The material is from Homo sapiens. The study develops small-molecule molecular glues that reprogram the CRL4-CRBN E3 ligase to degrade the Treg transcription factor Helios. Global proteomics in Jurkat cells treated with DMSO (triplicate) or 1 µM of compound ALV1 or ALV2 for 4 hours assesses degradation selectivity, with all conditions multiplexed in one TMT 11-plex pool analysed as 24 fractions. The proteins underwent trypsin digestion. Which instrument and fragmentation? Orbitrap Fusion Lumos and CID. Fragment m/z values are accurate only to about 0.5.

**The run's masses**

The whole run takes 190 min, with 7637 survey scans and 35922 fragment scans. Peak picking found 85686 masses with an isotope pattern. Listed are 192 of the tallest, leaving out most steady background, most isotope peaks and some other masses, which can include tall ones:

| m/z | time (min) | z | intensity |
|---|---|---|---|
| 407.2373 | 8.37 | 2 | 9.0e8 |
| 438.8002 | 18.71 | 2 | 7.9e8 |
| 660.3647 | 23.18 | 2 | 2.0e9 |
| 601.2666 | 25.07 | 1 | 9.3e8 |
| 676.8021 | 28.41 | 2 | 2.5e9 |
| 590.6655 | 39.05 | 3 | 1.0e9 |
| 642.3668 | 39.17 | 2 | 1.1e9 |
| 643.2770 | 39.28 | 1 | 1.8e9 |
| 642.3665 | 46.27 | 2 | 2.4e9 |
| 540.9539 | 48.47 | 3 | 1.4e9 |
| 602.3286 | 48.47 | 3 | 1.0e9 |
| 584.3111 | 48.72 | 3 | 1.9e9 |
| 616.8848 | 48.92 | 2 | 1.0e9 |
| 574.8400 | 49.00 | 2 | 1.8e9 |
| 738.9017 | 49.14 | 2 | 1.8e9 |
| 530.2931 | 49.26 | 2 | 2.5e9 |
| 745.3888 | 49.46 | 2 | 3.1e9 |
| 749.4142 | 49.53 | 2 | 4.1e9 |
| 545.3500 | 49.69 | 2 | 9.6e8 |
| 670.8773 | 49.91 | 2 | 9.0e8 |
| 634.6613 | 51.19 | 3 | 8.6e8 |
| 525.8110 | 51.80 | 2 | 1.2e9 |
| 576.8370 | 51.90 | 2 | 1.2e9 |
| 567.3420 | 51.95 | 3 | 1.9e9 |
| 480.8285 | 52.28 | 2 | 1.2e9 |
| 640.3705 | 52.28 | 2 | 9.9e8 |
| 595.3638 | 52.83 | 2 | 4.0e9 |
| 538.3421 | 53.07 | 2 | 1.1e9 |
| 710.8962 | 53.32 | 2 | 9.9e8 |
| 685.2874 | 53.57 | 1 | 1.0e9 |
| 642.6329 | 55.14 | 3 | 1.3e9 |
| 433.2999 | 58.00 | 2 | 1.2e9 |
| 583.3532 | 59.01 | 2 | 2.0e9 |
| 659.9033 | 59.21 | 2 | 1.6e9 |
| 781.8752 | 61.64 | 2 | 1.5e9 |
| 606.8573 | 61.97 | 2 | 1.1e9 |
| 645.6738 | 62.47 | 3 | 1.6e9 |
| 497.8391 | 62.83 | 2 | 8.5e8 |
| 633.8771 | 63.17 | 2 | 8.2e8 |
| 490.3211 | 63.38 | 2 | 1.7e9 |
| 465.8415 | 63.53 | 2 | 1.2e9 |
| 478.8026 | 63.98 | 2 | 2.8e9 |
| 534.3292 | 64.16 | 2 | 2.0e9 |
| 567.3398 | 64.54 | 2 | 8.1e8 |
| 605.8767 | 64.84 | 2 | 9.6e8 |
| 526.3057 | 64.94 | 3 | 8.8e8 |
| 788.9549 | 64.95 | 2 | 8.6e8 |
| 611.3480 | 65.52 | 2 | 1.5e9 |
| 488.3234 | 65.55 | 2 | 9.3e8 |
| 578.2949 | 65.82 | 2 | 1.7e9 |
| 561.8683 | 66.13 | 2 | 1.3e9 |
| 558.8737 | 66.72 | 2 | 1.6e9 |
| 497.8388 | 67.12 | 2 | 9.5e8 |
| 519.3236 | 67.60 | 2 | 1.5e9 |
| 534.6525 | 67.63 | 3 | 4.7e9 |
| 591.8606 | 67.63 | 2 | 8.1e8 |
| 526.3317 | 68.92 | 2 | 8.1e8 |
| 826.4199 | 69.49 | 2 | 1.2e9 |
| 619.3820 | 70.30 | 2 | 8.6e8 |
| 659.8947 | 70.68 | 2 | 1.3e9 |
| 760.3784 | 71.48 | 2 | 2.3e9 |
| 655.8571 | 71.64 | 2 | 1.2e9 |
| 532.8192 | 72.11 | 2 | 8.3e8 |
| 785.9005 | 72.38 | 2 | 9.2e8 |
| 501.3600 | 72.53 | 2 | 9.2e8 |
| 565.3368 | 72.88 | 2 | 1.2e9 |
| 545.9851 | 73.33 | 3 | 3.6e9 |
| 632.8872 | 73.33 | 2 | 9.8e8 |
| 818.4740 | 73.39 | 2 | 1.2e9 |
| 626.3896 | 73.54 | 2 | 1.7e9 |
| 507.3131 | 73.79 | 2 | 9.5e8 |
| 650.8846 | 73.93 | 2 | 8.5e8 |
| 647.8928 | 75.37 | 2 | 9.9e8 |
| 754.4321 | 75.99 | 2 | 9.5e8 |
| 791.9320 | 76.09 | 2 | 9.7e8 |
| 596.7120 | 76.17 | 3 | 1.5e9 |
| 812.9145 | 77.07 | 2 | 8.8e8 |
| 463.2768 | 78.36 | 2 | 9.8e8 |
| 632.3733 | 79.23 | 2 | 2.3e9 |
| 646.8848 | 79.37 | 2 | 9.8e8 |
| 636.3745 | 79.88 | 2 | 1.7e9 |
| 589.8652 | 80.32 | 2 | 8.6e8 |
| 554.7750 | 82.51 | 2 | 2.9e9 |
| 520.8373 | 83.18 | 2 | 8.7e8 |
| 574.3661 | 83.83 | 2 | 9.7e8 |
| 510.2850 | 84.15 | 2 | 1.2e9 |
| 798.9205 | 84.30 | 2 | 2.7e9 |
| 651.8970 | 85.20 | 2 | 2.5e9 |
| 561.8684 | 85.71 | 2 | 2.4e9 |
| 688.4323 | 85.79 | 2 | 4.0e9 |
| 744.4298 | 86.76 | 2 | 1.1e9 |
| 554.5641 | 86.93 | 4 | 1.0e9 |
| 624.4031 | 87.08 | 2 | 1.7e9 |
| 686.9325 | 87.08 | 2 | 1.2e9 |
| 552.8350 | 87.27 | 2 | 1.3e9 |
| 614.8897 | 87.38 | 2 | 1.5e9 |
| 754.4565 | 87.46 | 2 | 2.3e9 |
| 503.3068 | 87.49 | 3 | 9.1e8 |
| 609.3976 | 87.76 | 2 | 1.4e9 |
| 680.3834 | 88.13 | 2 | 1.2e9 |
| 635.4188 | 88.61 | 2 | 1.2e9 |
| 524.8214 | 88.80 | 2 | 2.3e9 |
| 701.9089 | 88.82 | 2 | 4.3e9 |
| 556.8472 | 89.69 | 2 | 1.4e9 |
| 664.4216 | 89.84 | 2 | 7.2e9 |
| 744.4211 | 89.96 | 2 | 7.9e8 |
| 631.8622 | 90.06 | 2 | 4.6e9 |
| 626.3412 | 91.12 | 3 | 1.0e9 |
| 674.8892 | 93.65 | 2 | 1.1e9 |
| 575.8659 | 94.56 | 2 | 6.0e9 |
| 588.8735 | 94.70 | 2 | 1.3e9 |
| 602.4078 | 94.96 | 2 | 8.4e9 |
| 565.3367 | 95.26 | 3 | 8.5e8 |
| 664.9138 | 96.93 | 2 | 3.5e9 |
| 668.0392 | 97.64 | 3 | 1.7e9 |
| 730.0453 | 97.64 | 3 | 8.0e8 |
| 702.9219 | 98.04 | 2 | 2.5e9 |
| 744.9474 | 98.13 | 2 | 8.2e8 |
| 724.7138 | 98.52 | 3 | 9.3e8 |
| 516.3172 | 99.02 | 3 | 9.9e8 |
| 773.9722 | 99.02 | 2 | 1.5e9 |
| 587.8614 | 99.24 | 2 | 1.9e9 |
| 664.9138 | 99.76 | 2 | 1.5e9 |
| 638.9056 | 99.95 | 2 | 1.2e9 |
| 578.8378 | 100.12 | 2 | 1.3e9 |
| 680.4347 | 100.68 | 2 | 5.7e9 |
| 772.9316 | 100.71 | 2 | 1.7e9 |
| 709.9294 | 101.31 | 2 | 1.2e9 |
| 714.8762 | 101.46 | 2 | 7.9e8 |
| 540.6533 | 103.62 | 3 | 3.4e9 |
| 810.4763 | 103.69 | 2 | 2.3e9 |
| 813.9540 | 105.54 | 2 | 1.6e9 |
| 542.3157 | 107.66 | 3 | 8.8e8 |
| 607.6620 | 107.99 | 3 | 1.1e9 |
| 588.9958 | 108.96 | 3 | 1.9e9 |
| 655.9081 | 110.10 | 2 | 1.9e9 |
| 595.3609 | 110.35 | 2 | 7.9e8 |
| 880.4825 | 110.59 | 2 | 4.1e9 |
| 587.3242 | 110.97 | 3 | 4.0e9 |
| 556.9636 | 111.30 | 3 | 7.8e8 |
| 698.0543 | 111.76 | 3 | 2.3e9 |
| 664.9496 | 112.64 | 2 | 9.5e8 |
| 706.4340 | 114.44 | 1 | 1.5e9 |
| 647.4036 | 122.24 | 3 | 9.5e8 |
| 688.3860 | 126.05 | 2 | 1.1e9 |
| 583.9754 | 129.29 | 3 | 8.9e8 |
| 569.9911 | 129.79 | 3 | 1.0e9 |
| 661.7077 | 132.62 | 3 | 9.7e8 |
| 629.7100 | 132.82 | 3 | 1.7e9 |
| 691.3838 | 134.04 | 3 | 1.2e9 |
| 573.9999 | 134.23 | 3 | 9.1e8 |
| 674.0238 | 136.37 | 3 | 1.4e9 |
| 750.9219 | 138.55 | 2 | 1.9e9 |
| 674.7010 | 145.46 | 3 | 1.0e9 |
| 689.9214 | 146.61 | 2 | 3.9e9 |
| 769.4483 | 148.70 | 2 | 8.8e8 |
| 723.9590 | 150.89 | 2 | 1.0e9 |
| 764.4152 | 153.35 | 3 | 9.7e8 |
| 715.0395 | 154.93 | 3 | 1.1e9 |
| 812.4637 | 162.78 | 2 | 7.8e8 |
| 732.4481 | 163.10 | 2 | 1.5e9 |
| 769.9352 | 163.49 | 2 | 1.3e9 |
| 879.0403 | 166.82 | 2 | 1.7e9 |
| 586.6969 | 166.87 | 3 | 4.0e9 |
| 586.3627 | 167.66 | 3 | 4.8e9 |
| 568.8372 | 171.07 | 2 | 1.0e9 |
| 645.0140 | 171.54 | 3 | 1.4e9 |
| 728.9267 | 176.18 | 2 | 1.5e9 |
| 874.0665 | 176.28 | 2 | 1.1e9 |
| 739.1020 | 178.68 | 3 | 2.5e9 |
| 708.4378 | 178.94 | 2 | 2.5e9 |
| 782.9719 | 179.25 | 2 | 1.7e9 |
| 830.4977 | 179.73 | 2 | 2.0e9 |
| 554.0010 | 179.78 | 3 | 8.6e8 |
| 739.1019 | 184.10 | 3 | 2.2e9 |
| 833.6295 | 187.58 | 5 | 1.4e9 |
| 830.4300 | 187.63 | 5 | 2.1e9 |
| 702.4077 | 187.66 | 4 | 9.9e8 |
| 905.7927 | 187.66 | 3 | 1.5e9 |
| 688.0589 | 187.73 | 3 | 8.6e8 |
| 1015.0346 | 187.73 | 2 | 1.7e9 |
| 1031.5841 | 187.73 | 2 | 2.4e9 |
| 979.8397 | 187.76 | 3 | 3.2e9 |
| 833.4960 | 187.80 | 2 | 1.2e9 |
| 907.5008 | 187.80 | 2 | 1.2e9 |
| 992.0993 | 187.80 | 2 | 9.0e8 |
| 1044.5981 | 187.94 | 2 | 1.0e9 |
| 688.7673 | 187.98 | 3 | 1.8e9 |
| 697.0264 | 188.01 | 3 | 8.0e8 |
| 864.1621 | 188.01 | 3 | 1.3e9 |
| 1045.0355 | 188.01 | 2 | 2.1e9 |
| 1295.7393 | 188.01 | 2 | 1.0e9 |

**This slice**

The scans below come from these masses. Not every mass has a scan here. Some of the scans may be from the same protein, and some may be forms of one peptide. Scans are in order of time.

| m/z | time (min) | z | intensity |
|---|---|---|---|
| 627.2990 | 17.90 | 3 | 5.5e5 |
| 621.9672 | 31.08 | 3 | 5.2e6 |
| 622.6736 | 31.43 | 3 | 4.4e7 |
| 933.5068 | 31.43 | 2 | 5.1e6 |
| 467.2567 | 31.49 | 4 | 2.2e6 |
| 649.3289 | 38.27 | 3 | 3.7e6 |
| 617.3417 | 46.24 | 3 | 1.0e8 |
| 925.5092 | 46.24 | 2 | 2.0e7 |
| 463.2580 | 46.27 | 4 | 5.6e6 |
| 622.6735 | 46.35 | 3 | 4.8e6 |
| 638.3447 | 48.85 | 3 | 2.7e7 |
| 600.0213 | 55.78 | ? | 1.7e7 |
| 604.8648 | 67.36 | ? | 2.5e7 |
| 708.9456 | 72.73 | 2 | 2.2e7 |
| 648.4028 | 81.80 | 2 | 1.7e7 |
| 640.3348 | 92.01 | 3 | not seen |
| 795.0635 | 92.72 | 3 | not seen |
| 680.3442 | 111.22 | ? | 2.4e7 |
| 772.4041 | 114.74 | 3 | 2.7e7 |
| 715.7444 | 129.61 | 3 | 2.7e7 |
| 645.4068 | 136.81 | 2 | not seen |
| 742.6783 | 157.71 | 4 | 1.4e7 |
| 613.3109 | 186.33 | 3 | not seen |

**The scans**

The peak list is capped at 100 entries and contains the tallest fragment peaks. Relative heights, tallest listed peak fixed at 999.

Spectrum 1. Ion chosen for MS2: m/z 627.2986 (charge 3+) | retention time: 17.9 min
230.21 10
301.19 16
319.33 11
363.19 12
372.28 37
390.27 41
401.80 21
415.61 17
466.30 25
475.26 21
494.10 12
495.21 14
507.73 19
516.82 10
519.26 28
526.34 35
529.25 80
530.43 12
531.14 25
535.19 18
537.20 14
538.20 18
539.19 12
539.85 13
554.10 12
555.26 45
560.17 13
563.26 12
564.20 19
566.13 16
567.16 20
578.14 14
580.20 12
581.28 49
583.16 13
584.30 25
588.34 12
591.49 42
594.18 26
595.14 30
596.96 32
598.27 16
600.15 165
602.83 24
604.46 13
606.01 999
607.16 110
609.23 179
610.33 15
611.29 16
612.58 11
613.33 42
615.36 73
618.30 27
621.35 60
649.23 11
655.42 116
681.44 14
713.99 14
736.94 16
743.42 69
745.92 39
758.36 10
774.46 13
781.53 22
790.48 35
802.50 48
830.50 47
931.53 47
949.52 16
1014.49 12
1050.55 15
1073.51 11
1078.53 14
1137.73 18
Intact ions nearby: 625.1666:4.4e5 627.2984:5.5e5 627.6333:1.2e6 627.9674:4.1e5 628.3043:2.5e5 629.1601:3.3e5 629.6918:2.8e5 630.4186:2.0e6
Matched peaks: y4 = 390.27, y9^2 = 466.30, y5 = 519.26, b3 = 526.34, y11^2 = 613.33, b4 = 655.42, y7 = 743.42, b11^2 = 745.92, y14^2 = 790.48, b5 = 802.50, y8 = 830.50
First choice: (+229.16)-APQEFM(+15.99)TSHSEAGSR
Match confidence: confident
From: ADP-dependent glucokinase (ADPGK, Q9BRR6)

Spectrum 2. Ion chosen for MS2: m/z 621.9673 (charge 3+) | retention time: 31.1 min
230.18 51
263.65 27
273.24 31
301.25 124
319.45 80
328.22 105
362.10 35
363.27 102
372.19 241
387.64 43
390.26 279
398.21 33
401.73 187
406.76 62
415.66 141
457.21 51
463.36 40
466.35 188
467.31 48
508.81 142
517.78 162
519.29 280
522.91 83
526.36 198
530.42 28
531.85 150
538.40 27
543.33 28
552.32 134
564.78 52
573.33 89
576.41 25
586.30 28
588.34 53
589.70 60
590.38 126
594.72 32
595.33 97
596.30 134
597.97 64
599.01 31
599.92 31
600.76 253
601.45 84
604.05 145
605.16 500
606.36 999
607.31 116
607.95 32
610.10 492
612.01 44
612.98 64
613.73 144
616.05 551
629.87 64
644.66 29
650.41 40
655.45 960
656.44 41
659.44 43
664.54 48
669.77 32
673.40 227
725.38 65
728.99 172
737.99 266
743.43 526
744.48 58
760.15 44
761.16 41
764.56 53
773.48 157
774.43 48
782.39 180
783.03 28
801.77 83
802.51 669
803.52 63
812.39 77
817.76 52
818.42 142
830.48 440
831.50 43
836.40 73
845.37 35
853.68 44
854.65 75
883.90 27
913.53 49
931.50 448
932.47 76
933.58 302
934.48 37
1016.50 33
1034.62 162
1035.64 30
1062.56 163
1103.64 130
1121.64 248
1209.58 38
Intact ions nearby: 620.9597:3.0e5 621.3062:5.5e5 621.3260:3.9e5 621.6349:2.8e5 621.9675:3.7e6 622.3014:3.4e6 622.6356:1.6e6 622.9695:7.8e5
Relative to scan 1, this peptide measures about 15.99 Da lighter. Shared peaks include that scan's b3, b4, b5, y4, y5, y7, y8 and y9^2. Moved by the same mass, divided by the ion's charge: scan 1's b11^2 to 737.99, y11^2 to 605.16, y14^2 to 782.39.
Matched peaks: a1 = 273.24, b1 = 301.25, y7-H2O^2 = 363.27, y7^2 or y4-H2O = 372.19, y4 = 390.26, y8^2 = 415.66, y9^2 = 466.35, b7-H2O^2 = 508.81, b7^2 = 517.78, y5 = 519.29, y10-H2O^2 = 522.91, b3 = 526.36, y10^2 = 531.85, b8-H2O^2 = 552.32, y6-H2O = 588.34, y11-H2O^2 = 596.30, y11^2 = 605.16, y6 = 606.36, y6+i = 607.31, precursor-H2O^3 = 616.05, b9^2 = 629.87, b4 = 655.45, b4+i = 656.44, b10^2 = 673.40, b11-H2O^2 = 728.99, b11^2 = 737.99, y7 = 743.43, y7+i = 744.48, b12^2 or y14-H2O^2 = 773.48, y14^2 = 782.39, b5 = 802.51, b5+i = 803.52, y8 = 830.48, y8+i = 831.50, y9-H2O = 913.53, y9 = 931.50, y9+i = 932.47, b6 = 933.58, b6+i = 934.48, b7 = 1034.62, b7+i = 1035.64, y10 = 1062.56, b8-H2O = 1103.64, b8 = 1121.64, y11 = 1209.58
First choice: (+229.16)-APQEFMTSHSEAGSR
Match confidence: confident
From: ADP-dependent glucokinase (ADPGK, Q9BRR6)

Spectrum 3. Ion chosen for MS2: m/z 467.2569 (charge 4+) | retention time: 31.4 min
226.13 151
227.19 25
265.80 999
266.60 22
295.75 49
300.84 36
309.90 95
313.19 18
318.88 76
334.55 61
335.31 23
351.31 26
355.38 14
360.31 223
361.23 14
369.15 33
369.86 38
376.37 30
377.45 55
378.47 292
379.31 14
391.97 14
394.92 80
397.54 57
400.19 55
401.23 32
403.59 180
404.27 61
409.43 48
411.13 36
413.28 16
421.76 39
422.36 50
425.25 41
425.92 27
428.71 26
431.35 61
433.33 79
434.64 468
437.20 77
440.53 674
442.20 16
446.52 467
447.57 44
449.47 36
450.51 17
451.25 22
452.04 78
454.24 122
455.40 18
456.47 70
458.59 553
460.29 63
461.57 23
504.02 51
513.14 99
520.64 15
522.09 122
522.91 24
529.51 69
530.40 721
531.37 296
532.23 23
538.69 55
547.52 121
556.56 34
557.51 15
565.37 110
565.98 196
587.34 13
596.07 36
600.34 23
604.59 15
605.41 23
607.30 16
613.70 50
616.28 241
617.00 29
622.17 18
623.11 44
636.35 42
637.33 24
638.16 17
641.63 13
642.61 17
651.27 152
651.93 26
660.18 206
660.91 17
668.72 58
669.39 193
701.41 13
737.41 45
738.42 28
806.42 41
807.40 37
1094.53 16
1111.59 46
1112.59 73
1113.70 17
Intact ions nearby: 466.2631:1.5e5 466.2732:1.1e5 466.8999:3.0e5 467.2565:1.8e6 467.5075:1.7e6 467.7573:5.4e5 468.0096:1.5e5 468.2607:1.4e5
Matched peaks: y3^2 = 265.80, y1 = 376.37, y5^2 = 378.47, y2 = 433.33, y8^2 = 522.09, y3 = 530.40, y3+i = 531.37, b9-H2O^2 = 547.52, y9^2 = 565.37, y10^2 = 616.28, b4 = 636.35, b6-H2O = 806.42, b9 = 1111.59
First choice: (+229.16)-AM(+15.99)STTSISSPQPGK(+229.16)
Match confidence: confident
From: Drebrin-like protein (DBNL, Q9UJU6)

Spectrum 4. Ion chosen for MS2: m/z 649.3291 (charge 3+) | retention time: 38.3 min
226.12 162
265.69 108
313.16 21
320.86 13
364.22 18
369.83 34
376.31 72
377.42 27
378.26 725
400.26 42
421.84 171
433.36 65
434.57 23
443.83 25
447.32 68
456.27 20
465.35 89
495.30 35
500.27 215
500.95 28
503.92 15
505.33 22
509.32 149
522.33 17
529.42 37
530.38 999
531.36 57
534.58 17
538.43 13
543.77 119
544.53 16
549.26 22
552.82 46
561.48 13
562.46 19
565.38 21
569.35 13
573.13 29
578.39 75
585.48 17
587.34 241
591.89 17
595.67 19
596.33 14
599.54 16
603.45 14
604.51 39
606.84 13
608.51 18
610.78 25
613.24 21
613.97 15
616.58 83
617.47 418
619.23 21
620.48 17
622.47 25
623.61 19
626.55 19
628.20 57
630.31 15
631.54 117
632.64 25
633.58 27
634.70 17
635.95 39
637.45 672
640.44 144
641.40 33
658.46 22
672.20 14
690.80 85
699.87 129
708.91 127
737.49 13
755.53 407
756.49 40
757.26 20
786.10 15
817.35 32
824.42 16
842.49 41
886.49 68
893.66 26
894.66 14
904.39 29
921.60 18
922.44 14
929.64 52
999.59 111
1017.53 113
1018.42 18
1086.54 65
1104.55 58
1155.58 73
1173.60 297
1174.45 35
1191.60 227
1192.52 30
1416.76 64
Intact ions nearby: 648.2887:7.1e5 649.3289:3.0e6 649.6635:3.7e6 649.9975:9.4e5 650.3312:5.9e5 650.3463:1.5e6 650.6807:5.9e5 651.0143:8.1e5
Matched peaks: y3^2 = 265.69, y1 = 376.31, y5^2 = 378.26, y6^2 = 421.84, y2 = 433.36, y7^2 = 465.35, b7-H2O^2 = 500.27, b7^2 = 509.32, y3 = 530.38, y3+i = 531.36, b8-H2O^2 = 543.77, b8^2 = 552.82, y9^2 = 565.38, b9-H2O^2 = 587.34, b10-H2O^2 = 635.95, y4-H2O = 640.44, y4 = 658.46, b11-H2O^2 = 699.87, y5 = 755.53, y5+i = 756.49, b5 = 817.35, y6 = 842.49, b6-H2O = 886.49, b6 = 904.39, y7 = 929.64, b7-H2O = 999.59, b7 = 1017.53, b7+i = 1018.42, b8-H2O = 1086.54, b8 = 1104.55, b9-H2O = 1173.60, b9-H2O+i = 1174.45, b9 = 1191.60, b9+i = 1192.52, b11 = 1416.76
First choice: (+229.16)-AM(+15.99)STT(+79.97)SISSPQPGK(+229.16)
Match confidence: tentative
Close rivals: (+229.16)-AM(+15.99)S(+79.97)TTSISSPQPGK(+229.16) (doubtful); (+229.16)-AM(+15.99)ST(+79.97)TSISSPQPGK(+229.16) (doubtful); (+229.16)-AM(+15.99)STTS(+79.97)ISSPQPGK(+229.16) (doubtful)
From: Drebrin-like protein (DBNL, Q9UJU6)

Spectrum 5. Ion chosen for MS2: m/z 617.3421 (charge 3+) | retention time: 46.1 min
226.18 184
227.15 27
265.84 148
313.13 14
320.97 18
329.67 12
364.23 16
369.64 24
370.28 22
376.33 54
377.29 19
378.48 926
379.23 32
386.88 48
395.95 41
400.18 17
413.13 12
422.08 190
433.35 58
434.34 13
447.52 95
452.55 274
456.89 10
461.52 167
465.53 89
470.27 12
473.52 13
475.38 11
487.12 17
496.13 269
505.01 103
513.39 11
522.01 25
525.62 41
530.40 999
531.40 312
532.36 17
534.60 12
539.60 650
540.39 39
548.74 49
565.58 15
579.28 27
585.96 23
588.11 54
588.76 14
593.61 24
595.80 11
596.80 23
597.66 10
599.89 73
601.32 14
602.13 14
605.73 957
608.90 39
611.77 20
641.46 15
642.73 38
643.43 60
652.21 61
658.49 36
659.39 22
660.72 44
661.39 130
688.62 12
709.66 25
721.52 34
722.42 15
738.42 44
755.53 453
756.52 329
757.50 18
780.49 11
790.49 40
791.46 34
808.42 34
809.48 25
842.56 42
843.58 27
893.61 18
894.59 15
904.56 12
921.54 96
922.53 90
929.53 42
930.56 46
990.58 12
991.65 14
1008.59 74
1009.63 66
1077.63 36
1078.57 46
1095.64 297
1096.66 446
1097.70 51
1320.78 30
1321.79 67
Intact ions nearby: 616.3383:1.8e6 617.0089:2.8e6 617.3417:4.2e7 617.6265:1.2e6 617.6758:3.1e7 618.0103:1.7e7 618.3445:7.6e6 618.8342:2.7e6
Against scan 3, this peptide measures about 15.99 Da lighter. The peaks in common include that scan's y1, y2, y3, y3^2, y5^2 and y8^2. Shifted by that mass: scan 3's b9 to 1095.64.
Matched peaks: y3^2 = 265.84, y1 = 376.33, y1+i = 377.29, y5^2 = 378.48, y6^2 = 422.08, y2 = 433.35, y2+i = 434.34, b7-H2O^2 = 452.55, b7^2 = 461.52, y7^2 = 465.53, b8-H2O^2 = 496.13, b8^2 = 505.01, y8^2 = 522.01, y3 = 530.40, y3+i = 531.40, b9-H2O^2 = 539.60, y4 = 658.49, b5 = 721.52, b5+i = 722.42, y5 = 755.53, b6-H2O = 790.49, b6 = 808.42, y6 = 842.56, y6+i = 843.58, b7 = 921.54, y7 = 929.53, b8 = 1008.59, b9-H2O = 1077.63, b9 = 1095.64, b11 = 1320.78
First choice: (+229.16)-AMSTTSISSPQPGK(+229.16)
Match confidence: confident
From: Drebrin-like protein (DBNL, Q9UJU6)

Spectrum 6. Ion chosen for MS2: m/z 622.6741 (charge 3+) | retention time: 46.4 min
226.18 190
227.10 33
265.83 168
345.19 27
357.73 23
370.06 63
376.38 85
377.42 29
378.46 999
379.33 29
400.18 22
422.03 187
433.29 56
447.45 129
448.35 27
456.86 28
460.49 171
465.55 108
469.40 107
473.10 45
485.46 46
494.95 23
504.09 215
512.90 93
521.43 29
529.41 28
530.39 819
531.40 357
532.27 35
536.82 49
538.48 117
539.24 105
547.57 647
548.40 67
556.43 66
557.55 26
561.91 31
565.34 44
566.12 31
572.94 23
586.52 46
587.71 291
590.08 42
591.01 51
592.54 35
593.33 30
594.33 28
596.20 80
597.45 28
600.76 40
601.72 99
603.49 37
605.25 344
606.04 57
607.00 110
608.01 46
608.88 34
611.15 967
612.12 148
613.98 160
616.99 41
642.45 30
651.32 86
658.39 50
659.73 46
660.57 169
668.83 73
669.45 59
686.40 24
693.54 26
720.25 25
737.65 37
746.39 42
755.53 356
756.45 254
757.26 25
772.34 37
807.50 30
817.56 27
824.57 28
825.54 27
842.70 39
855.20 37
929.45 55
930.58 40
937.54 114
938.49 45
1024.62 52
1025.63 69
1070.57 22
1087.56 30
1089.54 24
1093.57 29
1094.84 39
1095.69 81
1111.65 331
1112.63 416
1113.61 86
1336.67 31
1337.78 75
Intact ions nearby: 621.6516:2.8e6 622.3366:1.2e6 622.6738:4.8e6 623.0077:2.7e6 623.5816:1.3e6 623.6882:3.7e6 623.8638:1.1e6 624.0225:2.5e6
The same neutral mass as scan 3, at another charge, but 15 min later. Shared peaks include that scan's b9, y1, y2, y3, y3^2, y5^2 and y9^2.
Matched peaks: y3^2 = 265.83, y1 = 376.38, y1+i = 377.42, y5^2 = 378.46, y6^2 = 422.03, y2 = 433.29, b7-H2O^2 = 460.49, y7^2 = 465.55, b7^2 = 469.40, b8-H2O^2 = 504.09, b8^2 or y8-H2O^2 = 512.90, y3 = 530.39, y3+i = 531.40, b9-H2O^2 = 547.57, y9^2 = 565.34, b10^2 = 605.25, y10-H2O^2 = 607.00, y4 = 658.39, y5 = 755.53, y7 = 929.45, y7+i = 930.58, b7 = 937.54, b7+i = 938.49, b8 = 1024.62, b9 = 1111.65, b11 = 1336.67
First choice: (+229.16)-AM(+15.99)STTSISSPQPGK(+229.16)
Match confidence: confident
From: Drebrin-like protein (DBNL, Q9UJU6)

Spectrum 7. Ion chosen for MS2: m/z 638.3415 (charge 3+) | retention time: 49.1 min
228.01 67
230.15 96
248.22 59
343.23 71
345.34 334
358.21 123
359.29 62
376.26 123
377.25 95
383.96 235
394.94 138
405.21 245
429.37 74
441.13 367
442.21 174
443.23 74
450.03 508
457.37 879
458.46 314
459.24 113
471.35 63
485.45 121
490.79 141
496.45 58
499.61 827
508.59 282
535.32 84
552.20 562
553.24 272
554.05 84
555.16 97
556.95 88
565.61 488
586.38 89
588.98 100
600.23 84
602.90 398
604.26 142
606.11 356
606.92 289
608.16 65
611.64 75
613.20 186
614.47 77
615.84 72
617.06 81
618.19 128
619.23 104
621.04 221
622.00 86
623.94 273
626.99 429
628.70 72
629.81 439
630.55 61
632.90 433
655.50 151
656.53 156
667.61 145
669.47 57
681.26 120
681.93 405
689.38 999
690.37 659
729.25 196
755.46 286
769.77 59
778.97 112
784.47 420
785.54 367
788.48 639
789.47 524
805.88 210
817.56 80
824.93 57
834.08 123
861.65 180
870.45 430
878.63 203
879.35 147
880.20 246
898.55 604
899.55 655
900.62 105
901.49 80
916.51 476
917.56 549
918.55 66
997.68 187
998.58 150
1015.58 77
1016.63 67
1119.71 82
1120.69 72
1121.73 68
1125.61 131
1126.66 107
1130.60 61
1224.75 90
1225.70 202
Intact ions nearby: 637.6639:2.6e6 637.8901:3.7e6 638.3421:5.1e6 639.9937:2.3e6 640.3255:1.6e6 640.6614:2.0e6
Matched peaks: y5^2 = 345.34, b1 = 358.21, y6^2 = 394.94, y3 = 405.21, a2 = 429.37, b2 = 457.37, b2+i = 458.46, b7^2 = 499.61, y8^2 = 508.59, y4-NH3 = 535.32, y4 = 552.20, y4+i = 553.24, y9^2 = 565.61, b9^2 = 613.20, y10^2 = 629.81, b4 = 655.50, y5 = 689.38, y12^2 = 729.25, b5 = 784.47, y6 = 788.48, b13^2 = 870.45, b6 = 898.55, y7 = 916.51, b7 = 997.68, b7+i = 998.58, y8 = 1015.58, b8 = 1125.61, b8+i = 1126.66, b9 = 1224.75
First choice: (+229.16)-QVPTENVQVHFTER
Match confidence: confident
From: Calcyclin-binding protein (CACYBP, Q9HB71)

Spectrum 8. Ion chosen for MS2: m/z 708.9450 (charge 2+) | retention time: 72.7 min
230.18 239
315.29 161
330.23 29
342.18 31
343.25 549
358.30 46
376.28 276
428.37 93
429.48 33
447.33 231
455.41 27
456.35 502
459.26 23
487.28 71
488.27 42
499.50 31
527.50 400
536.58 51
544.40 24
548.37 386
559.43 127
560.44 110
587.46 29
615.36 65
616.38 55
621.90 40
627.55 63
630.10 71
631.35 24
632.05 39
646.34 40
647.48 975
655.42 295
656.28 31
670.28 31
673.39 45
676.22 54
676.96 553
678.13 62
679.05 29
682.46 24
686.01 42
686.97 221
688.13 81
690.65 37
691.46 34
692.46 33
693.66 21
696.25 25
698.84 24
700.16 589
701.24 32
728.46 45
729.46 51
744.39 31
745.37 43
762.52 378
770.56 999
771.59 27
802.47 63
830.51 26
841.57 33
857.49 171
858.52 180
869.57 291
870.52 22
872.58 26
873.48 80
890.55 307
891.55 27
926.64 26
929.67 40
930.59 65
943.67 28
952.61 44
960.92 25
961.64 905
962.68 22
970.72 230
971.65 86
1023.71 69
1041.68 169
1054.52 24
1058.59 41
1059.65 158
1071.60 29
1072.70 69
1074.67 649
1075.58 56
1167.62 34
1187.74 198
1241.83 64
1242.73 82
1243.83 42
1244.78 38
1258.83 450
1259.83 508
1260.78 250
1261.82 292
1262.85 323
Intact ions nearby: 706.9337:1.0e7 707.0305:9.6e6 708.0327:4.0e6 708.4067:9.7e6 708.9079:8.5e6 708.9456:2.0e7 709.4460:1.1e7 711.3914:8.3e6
Matched peaks: a1 = 315.29, b1 = 343.25, y1-H2O = 358.30, y1 = 376.28, a2 = 428.37, y2 = 447.33, b2 = 456.35, a3 = 499.50, b3 = 527.50, y3 = 548.37, y4 = 647.48, b4 = 655.42, b4+i = 656.28, precursor-H2O^2 = 700.16, y5-H2O = 744.39, y5 = 762.52, b5 = 770.56, b5+i = 771.59, a6 = 841.57, b6 = 869.57, b6+i = 870.52, y6-H2O = 872.58, y6-NH3 = 873.48, y6 = 890.55, y6+i = 891.55, y7-H2O = 943.67, b7-H2O = 952.61, y7 = 961.64, y7+i = 962.68, b7 = 970.72, b7+i = 971.65, b8-H2O = 1023.71, b8 = 1041.68, y8 = 1074.67, y8+i = 1075.58
First choice: (+229.16)-LIAQDVTAK(+229.16)
Match confidence: confident
From: Coiled-coil domain-containing protein 186 (CCDC186, Q7Z3E2)

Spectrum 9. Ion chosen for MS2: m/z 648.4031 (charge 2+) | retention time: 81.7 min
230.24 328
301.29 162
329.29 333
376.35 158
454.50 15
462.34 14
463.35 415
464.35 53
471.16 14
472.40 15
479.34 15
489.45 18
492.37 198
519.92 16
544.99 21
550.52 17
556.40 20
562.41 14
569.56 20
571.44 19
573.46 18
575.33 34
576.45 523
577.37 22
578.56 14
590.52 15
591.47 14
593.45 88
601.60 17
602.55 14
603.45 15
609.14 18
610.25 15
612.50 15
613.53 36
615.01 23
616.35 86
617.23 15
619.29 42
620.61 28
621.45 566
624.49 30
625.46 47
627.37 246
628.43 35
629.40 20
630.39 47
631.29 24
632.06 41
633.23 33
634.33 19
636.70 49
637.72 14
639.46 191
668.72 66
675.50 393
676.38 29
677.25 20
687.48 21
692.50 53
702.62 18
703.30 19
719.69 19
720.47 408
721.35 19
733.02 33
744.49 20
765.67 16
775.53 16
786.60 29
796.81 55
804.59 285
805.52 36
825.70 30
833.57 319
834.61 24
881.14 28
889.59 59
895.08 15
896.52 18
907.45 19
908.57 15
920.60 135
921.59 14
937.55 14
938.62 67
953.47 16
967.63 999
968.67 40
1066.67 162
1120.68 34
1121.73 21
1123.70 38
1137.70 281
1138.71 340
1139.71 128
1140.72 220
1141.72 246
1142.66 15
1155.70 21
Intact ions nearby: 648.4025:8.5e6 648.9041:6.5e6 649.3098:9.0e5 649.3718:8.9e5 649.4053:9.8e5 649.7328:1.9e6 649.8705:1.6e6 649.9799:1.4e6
Matched peaks: a1 = 301.29, b1 = 329.29, y1 = 376.35, y2 = 463.35, b2 = 492.37, y3 = 576.45, y3+i = 577.37, a3 = 593.45, b3 = 621.45, precursor-H2O^2 = 639.46, y4 = 675.50, y4+i = 676.38, a4 = 692.50, b4 = 720.47, b4+i = 721.35, y5-H2O = 786.60, y5 = 804.59, b5 = 833.57, b5+i = 834.61, b6 = 920.60, b6+i = 921.59, y6 = 967.63, y6+i = 968.67
First choice: (+229.16)-VYEVISK(+229.16)
Match confidence: confident
From: DNA replication licensing factor MCM5 (MCM5, P33992)

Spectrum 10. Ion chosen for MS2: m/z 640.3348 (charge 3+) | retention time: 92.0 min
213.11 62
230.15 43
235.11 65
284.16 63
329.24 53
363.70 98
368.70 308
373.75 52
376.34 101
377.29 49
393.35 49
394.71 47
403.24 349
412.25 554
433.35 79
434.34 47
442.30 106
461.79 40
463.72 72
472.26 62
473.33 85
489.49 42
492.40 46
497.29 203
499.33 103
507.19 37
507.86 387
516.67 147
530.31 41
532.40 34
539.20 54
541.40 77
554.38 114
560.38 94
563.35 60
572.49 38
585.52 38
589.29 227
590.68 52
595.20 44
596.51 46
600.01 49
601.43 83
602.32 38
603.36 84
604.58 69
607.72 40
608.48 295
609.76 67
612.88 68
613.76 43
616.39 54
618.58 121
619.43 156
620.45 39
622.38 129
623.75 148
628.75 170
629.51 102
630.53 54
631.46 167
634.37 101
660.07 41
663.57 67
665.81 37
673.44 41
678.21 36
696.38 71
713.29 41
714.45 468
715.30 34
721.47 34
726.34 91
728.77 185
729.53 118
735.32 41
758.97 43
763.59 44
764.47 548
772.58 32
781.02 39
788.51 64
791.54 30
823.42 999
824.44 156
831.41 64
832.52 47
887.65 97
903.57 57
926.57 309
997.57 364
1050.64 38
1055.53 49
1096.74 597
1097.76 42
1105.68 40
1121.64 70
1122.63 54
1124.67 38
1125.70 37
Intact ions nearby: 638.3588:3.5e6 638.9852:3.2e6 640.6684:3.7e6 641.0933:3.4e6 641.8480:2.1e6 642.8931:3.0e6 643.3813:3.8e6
Matched peaks: y6^2 = 363.70, y3 = 403.24, y7^2 = 412.25, y8^2 = 461.79, b2 = 472.26, y9^2 = 497.29, b7^2 = 499.33, y5 = 589.29, b3 = 601.43, b3+i = 602.32, y11^2 = 603.36, precursor-H2O^3 = 634.37, b4 = 714.45, b4+i = 715.30, y6 = 726.34, b12^2 = 758.97, y7 = 823.42, b6 = 926.57, b7 = 997.57, b8 = 1096.74, b8+i = 1097.76
First choice: (+229.16)-LQ(+0.98)ELPDAVPHGEMPR
Match confidence: fairly confident
From: DNA replication licensing factor MCM5 (MCM5, P33992)

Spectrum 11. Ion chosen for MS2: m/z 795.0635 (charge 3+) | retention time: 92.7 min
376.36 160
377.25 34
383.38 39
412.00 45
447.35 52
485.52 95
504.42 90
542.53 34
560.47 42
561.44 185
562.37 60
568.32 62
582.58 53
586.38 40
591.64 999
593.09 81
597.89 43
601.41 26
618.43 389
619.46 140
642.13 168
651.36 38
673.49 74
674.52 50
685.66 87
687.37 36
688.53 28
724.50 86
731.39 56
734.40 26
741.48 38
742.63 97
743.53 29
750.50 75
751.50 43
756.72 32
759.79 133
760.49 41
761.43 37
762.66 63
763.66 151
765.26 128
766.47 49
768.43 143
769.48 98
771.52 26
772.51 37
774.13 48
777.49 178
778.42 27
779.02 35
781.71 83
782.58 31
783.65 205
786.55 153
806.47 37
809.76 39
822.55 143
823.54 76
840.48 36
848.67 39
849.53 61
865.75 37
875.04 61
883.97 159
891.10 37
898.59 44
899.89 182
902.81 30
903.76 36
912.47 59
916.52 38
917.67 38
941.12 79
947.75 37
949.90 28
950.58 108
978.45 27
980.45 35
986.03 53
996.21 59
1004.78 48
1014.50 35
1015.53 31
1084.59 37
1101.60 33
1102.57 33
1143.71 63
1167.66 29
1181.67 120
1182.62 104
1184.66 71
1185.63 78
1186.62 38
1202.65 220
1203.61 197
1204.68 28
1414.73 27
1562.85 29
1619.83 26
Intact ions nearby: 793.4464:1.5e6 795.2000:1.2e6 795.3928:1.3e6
Matched peaks: y1 = 376.36, y1+i = 377.25, y7^2 = 485.52, y2 = 504.42, y3 = 561.44, y3+i = 562.37, b7-H2O = 568.32, b7 = 586.38, y9^2 = 591.64, b13-H2O^2 = 593.09, y4-NH3 = 601.41, y4 = 618.43, y4+i = 619.46, y11^2 = 685.66, b8 = 687.37, y12^2 = 742.63, b9-H2O = 768.43, b16^2 = 781.71, b9 = 786.55, y6 = 822.55, y6+i = 823.54, y15^2 = 899.89, b11 = 1014.50, y8 = 1084.59, b12 = 1101.60, y9 = 1181.67, y9+i = 1182.62, b13-H2O = 1184.66, b13-NH3 = 1185.63, b13-NH3+i = 1186.62, b13 = 1202.65, b13+i = 1203.61, b15 = 1414.73
First choice: IGGDAATTVNNSTPDFGFGGQK(+229.16)
Match confidence: confident
From: Far upstream element-binding protein 2 (KHSRP, Q92945)

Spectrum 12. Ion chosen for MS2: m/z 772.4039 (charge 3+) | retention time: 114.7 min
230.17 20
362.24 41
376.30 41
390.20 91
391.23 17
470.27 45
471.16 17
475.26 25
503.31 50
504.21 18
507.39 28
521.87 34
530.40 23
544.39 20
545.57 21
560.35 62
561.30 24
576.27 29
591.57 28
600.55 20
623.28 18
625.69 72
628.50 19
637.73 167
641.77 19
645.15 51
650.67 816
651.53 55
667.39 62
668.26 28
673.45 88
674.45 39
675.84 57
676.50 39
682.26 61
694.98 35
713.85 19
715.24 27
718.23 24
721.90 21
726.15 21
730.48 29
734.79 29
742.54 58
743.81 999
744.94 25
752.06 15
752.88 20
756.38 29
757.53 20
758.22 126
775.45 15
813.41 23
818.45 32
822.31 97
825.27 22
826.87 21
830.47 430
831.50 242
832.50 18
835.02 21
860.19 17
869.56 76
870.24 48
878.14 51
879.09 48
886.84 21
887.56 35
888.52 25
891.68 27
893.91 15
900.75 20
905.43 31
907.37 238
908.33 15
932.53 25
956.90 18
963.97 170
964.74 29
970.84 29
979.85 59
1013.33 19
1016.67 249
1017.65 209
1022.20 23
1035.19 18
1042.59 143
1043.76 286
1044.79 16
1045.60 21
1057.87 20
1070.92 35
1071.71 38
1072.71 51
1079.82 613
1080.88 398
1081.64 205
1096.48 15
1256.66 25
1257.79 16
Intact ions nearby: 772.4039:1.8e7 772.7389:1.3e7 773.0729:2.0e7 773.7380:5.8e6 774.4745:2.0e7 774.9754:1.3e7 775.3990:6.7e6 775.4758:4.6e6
Matched peaks: a1 = 362.24, y1 = 376.30, b1 = 390.20, b1+i = 391.23, b2 = 503.31, b2+i = 504.21, y2 = 507.39, b3 = 560.35, b3+i = 561.30, b9^2 = 637.73, y8^2 = 650.67, y3 = 667.39, y3+i = 668.26, b4 = 673.45, b4+i = 674.45, b11^2 = 743.81, y11^2 = 822.31, y4 = 830.47, y4+i = 831.50, b6 = 887.56, b6+i = 888.52, y13^2 = 907.37, y14^2 = 963.97, b7 = 1016.67, y6 = 1042.59
First choice: (+229.16)-C(+57.02)IGITIETRPDYC(+57.02)MK(+229.16)
Match confidence: confident
From: Elongator complex protein 3 (ELP3, Q9H9T3)

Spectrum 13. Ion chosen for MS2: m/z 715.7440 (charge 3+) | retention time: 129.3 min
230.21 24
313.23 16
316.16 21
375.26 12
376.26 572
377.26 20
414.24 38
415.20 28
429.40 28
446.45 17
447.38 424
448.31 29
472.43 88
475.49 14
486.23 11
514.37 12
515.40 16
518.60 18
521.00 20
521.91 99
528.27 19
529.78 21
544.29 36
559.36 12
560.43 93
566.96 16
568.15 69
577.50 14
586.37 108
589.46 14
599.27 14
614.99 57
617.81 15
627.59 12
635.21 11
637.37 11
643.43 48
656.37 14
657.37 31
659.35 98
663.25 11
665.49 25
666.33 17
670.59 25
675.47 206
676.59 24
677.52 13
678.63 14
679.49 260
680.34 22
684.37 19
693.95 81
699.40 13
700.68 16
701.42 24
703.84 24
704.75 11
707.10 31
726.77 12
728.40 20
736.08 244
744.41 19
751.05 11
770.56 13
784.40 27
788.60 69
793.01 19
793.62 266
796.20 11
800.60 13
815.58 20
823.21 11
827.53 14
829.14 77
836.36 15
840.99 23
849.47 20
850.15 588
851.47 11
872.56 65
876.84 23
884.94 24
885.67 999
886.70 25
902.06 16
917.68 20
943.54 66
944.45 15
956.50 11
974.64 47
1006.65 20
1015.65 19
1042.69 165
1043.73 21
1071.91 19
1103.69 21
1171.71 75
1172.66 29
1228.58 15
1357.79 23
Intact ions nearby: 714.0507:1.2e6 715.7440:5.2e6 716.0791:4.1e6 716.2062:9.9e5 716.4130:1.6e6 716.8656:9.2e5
Matched peaks: y1 = 376.26, y1+i = 377.26, b2 = 414.24, y2-H2O = 429.40, y2 = 447.38, y2+i = 448.31, b7^2 = 472.43, b8^2 = 521.91, y3 = 560.43, b9^2 = 586.37, b10^2 = 614.99, b4 = 643.43, y4-H2O = 657.37, b11-H2O^2 = 670.59, y4 = 675.47, y4+i = 676.59, b11^2 = 679.49, y11^2 = 701.42, b12^2 = 736.08, y5 = 788.60, b13^2 = 793.62, b14-H2O^2 = 840.99, b14^2 = 850.15, b6 = 872.56, b15^2 = 885.67, y6 = 917.68, b7 = 943.54, b7+i = 944.45, y7 = 974.64, b8 = 1042.69, b8+i = 1043.73, y8 = 1103.69, b9 = 1171.71, b9+i = 1172.66, b11 = 1357.79
First choice: (+229.16)-ALTQTQAVEGEIDLAK(+229.16)
Match confidence: confident
From: DNA replication licensing factor MCM5 (MCM5, P33992)

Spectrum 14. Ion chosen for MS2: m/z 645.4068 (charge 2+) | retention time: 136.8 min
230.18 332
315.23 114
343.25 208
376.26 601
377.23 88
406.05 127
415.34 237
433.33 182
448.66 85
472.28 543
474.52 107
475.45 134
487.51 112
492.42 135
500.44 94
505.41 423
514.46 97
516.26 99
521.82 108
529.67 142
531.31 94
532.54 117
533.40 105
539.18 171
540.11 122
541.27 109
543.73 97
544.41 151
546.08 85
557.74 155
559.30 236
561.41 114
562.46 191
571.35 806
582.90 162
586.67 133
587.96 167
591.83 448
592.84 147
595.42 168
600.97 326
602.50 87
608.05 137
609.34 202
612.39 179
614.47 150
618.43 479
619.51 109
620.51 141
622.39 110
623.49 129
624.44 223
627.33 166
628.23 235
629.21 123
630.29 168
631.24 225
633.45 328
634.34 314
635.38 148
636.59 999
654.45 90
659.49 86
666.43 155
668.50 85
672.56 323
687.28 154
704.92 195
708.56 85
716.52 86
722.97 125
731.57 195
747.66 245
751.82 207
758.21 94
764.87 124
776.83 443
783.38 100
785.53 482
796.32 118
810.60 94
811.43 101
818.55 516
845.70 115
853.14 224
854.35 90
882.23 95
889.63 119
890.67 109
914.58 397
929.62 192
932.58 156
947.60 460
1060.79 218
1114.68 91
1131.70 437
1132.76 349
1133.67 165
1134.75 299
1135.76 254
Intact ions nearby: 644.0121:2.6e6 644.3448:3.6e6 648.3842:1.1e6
Matched peaks: a1 = 315.23, b1 = 343.25, y1 = 376.26, y1+i = 377.23, b2 = 472.28, y2 = 505.41, a3 = 531.31, b3 = 559.30, y3 = 618.43, y3+i = 619.51, precursor-H2O^2 = 636.59, b4-H2O = 654.45, b4 = 672.56, y4 = 731.57, b5 = 785.53, y5 = 818.55, b6 = 914.58, y6-H2O = 929.62, y6 = 947.60
First choice: (+229.16)-LESLLEK(+229.16)
Match confidence: confident
From: Transcription initiation factor TFIID subunit 7 (TAF7, Q15545) (or a close relative)

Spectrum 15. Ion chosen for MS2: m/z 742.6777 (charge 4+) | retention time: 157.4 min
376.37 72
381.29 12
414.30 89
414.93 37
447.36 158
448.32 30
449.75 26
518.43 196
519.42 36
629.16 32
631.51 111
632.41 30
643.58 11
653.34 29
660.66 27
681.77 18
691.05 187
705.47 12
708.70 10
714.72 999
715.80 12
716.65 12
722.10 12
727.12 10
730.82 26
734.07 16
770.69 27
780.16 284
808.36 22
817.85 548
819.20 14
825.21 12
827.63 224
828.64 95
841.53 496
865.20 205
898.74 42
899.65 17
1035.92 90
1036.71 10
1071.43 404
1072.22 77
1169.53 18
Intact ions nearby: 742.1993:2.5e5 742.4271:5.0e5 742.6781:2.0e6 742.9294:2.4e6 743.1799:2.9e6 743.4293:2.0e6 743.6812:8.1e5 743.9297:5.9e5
Matched peaks: y1 = 376.37, y6^2 = 414.30, y2 = 447.36, y2+i = 448.32, y3 = 518.43, y3+i = 519.42, b7^2 = 629.16, y4 = 631.51, y4+i = 632.41, b14^3 = 691.05, b15^3 = 714.72, b17^3 = 780.16, y13^2 = 808.36, b18^3 = 817.85, y6 = 827.63, y6+i = 828.64, b19^3 = 841.53, b20^3 or y20-NH3^3 = 865.20, y7 = 898.74, b14^2 = 1035.92, b15^2 = 1071.43
First choice: (+229.16)-EFHQAGK(+229.16)PIGLC(+57.02)C(+57.02)IAPVLAAK(+229.16)
Match confidence: confident
From: Glutamine amidotransferase-like class 1 domain-containing protein 3, mitochondrial (GATD3, P0DPI2)

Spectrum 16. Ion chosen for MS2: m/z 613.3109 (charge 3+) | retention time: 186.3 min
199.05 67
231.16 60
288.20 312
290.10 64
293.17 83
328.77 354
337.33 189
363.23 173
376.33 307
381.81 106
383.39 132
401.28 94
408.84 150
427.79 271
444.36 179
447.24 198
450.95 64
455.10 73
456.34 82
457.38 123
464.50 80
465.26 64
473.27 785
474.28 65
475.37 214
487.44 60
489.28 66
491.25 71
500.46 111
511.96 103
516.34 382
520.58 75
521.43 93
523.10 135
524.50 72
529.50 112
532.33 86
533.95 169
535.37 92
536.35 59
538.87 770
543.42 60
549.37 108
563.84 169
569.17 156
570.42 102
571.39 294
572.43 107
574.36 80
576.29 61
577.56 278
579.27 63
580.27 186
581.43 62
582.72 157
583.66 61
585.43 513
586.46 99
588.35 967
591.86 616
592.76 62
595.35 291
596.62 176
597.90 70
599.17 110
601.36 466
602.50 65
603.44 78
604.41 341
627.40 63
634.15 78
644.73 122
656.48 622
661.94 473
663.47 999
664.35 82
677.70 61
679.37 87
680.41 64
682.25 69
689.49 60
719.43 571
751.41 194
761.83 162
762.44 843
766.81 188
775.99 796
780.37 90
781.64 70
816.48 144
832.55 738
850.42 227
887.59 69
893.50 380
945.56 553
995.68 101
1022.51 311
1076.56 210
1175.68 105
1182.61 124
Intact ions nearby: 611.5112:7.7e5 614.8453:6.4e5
Matched peaks: y2 = 288.20, y6^2 = 381.81, y3 = 401.28, y7^2 = 447.24, b2 = 457.38, b6^2 = 473.27, y8^2 = 511.96, y4 = 516.34, b7^2 = 538.87, b8-H2O^2 = 579.27, b3 = 585.43, b3+i = 586.46, b8^2 = 588.35, y9^2 = 591.86, y10^2 = 627.40, b4 = 656.48, b9^2 = 661.94, y5 = 663.47, y5+i = 664.35, b10^2 = 719.43, y6 = 762.44, b11^2 = 775.99, b5 = 816.48, b12^2 = 832.55, y7 = 893.50, b6 = 945.56, y8 = 1022.51, b7 = 1076.56, b8 = 1175.68, y9 = 1182.61
First choice: (+229.16)-VQQAC(+57.02)EMVM(+15.99)DILR
Match confidence: confident
From: Far upstream element-binding protein 2 (KHSRP, Q92945)

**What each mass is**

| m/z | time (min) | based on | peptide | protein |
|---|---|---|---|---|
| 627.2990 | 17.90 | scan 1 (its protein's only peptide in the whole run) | (+229.16)-APQEFM(+15.99)TSHSEAGSR | ADPGK (rests on one peptide) |
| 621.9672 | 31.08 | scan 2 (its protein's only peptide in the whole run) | (+229.16)-APQEFMTSHSEAGSR | ADPGK (rests on one peptide) |
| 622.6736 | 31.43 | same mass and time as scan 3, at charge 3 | (+229.16)-AM(+15.99)STTSISSPQPGK(+229.16) | DBNL |
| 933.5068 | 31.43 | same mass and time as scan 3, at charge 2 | (+229.16)-AM(+15.99)STTSISSPQPGK(+229.16) | DBNL |
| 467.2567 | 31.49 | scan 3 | (+229.16)-AM(+15.99)STTSISSPQPGK(+229.16) | DBNL |
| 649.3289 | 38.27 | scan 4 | (+229.16)-AM(+15.99)STT(+79.97)SISSPQPGK(+229.16) (site uncertain) | DBNL |
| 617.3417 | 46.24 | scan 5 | (+229.16)-AMSTTSISSPQPGK(+229.16) | DBNL |
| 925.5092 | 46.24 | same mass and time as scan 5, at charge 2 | (+229.16)-AMSTTSISSPQPGK(+229.16) | DBNL |
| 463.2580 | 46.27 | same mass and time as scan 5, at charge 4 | (+229.16)-AMSTTSISSPQPGK(+229.16) | DBNL |
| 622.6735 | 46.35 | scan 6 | (+229.16)-AM(+15.99)STTSISSPQPGK(+229.16) | DBNL |
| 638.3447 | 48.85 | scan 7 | (+229.16)-QVPTENVQVHFTER | CACYBP |
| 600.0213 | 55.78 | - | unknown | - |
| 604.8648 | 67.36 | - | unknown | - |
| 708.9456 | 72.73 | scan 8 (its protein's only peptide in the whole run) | (+229.16)-LIAQDVTAK(+229.16) | CCDC186 (rests on one peptide) |
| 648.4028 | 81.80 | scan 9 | (+229.16)-VYEVISK(+229.16) | MCM5 |
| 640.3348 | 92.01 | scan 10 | (+229.16)-LQ(+0.98)ELPDAVPHGEMPR | MCM5 |
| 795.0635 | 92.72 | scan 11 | IGGDAATTVNNSTPDFGFGGQK(+229.16) | KHSRP |
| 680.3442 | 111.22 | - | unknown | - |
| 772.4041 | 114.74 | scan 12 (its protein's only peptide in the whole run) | (+229.16)-C(+57.02)IGITIETRPDYC(+57.02)MK(+229.16) | ELP3 (rests on one peptide) |
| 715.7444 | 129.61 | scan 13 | (+229.16)-ALTQTQAVEGEIDLAK(+229.16) | MCM5 |
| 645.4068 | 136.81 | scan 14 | (+229.16)-LESLLEK(+229.16) | TAF7 (or a close relative) |
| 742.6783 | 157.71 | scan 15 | (+229.16)-EFHQAGK(+229.16)PIGLC(+57.02)C(+57.02)IAPVLAAK(+229.16) | GATD3 |
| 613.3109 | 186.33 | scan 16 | (+229.16)-VQQAC(+57.02)EMVM(+15.99)DILR | KHSRP |

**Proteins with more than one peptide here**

- Scans 9, 10 and 13: 3 peptides of DNA replication licensing factor MCM5 (MCM5, P33992). These scans cover residues 229-243, 331-337 and 543-558 of its 734 residues.
- Scans 11 and 16: 2 peptides of Far upstream element-binding protein 2 (KHSRP, Q92945). These scans cover residues 88-109 and 292-304 of its 711 residues.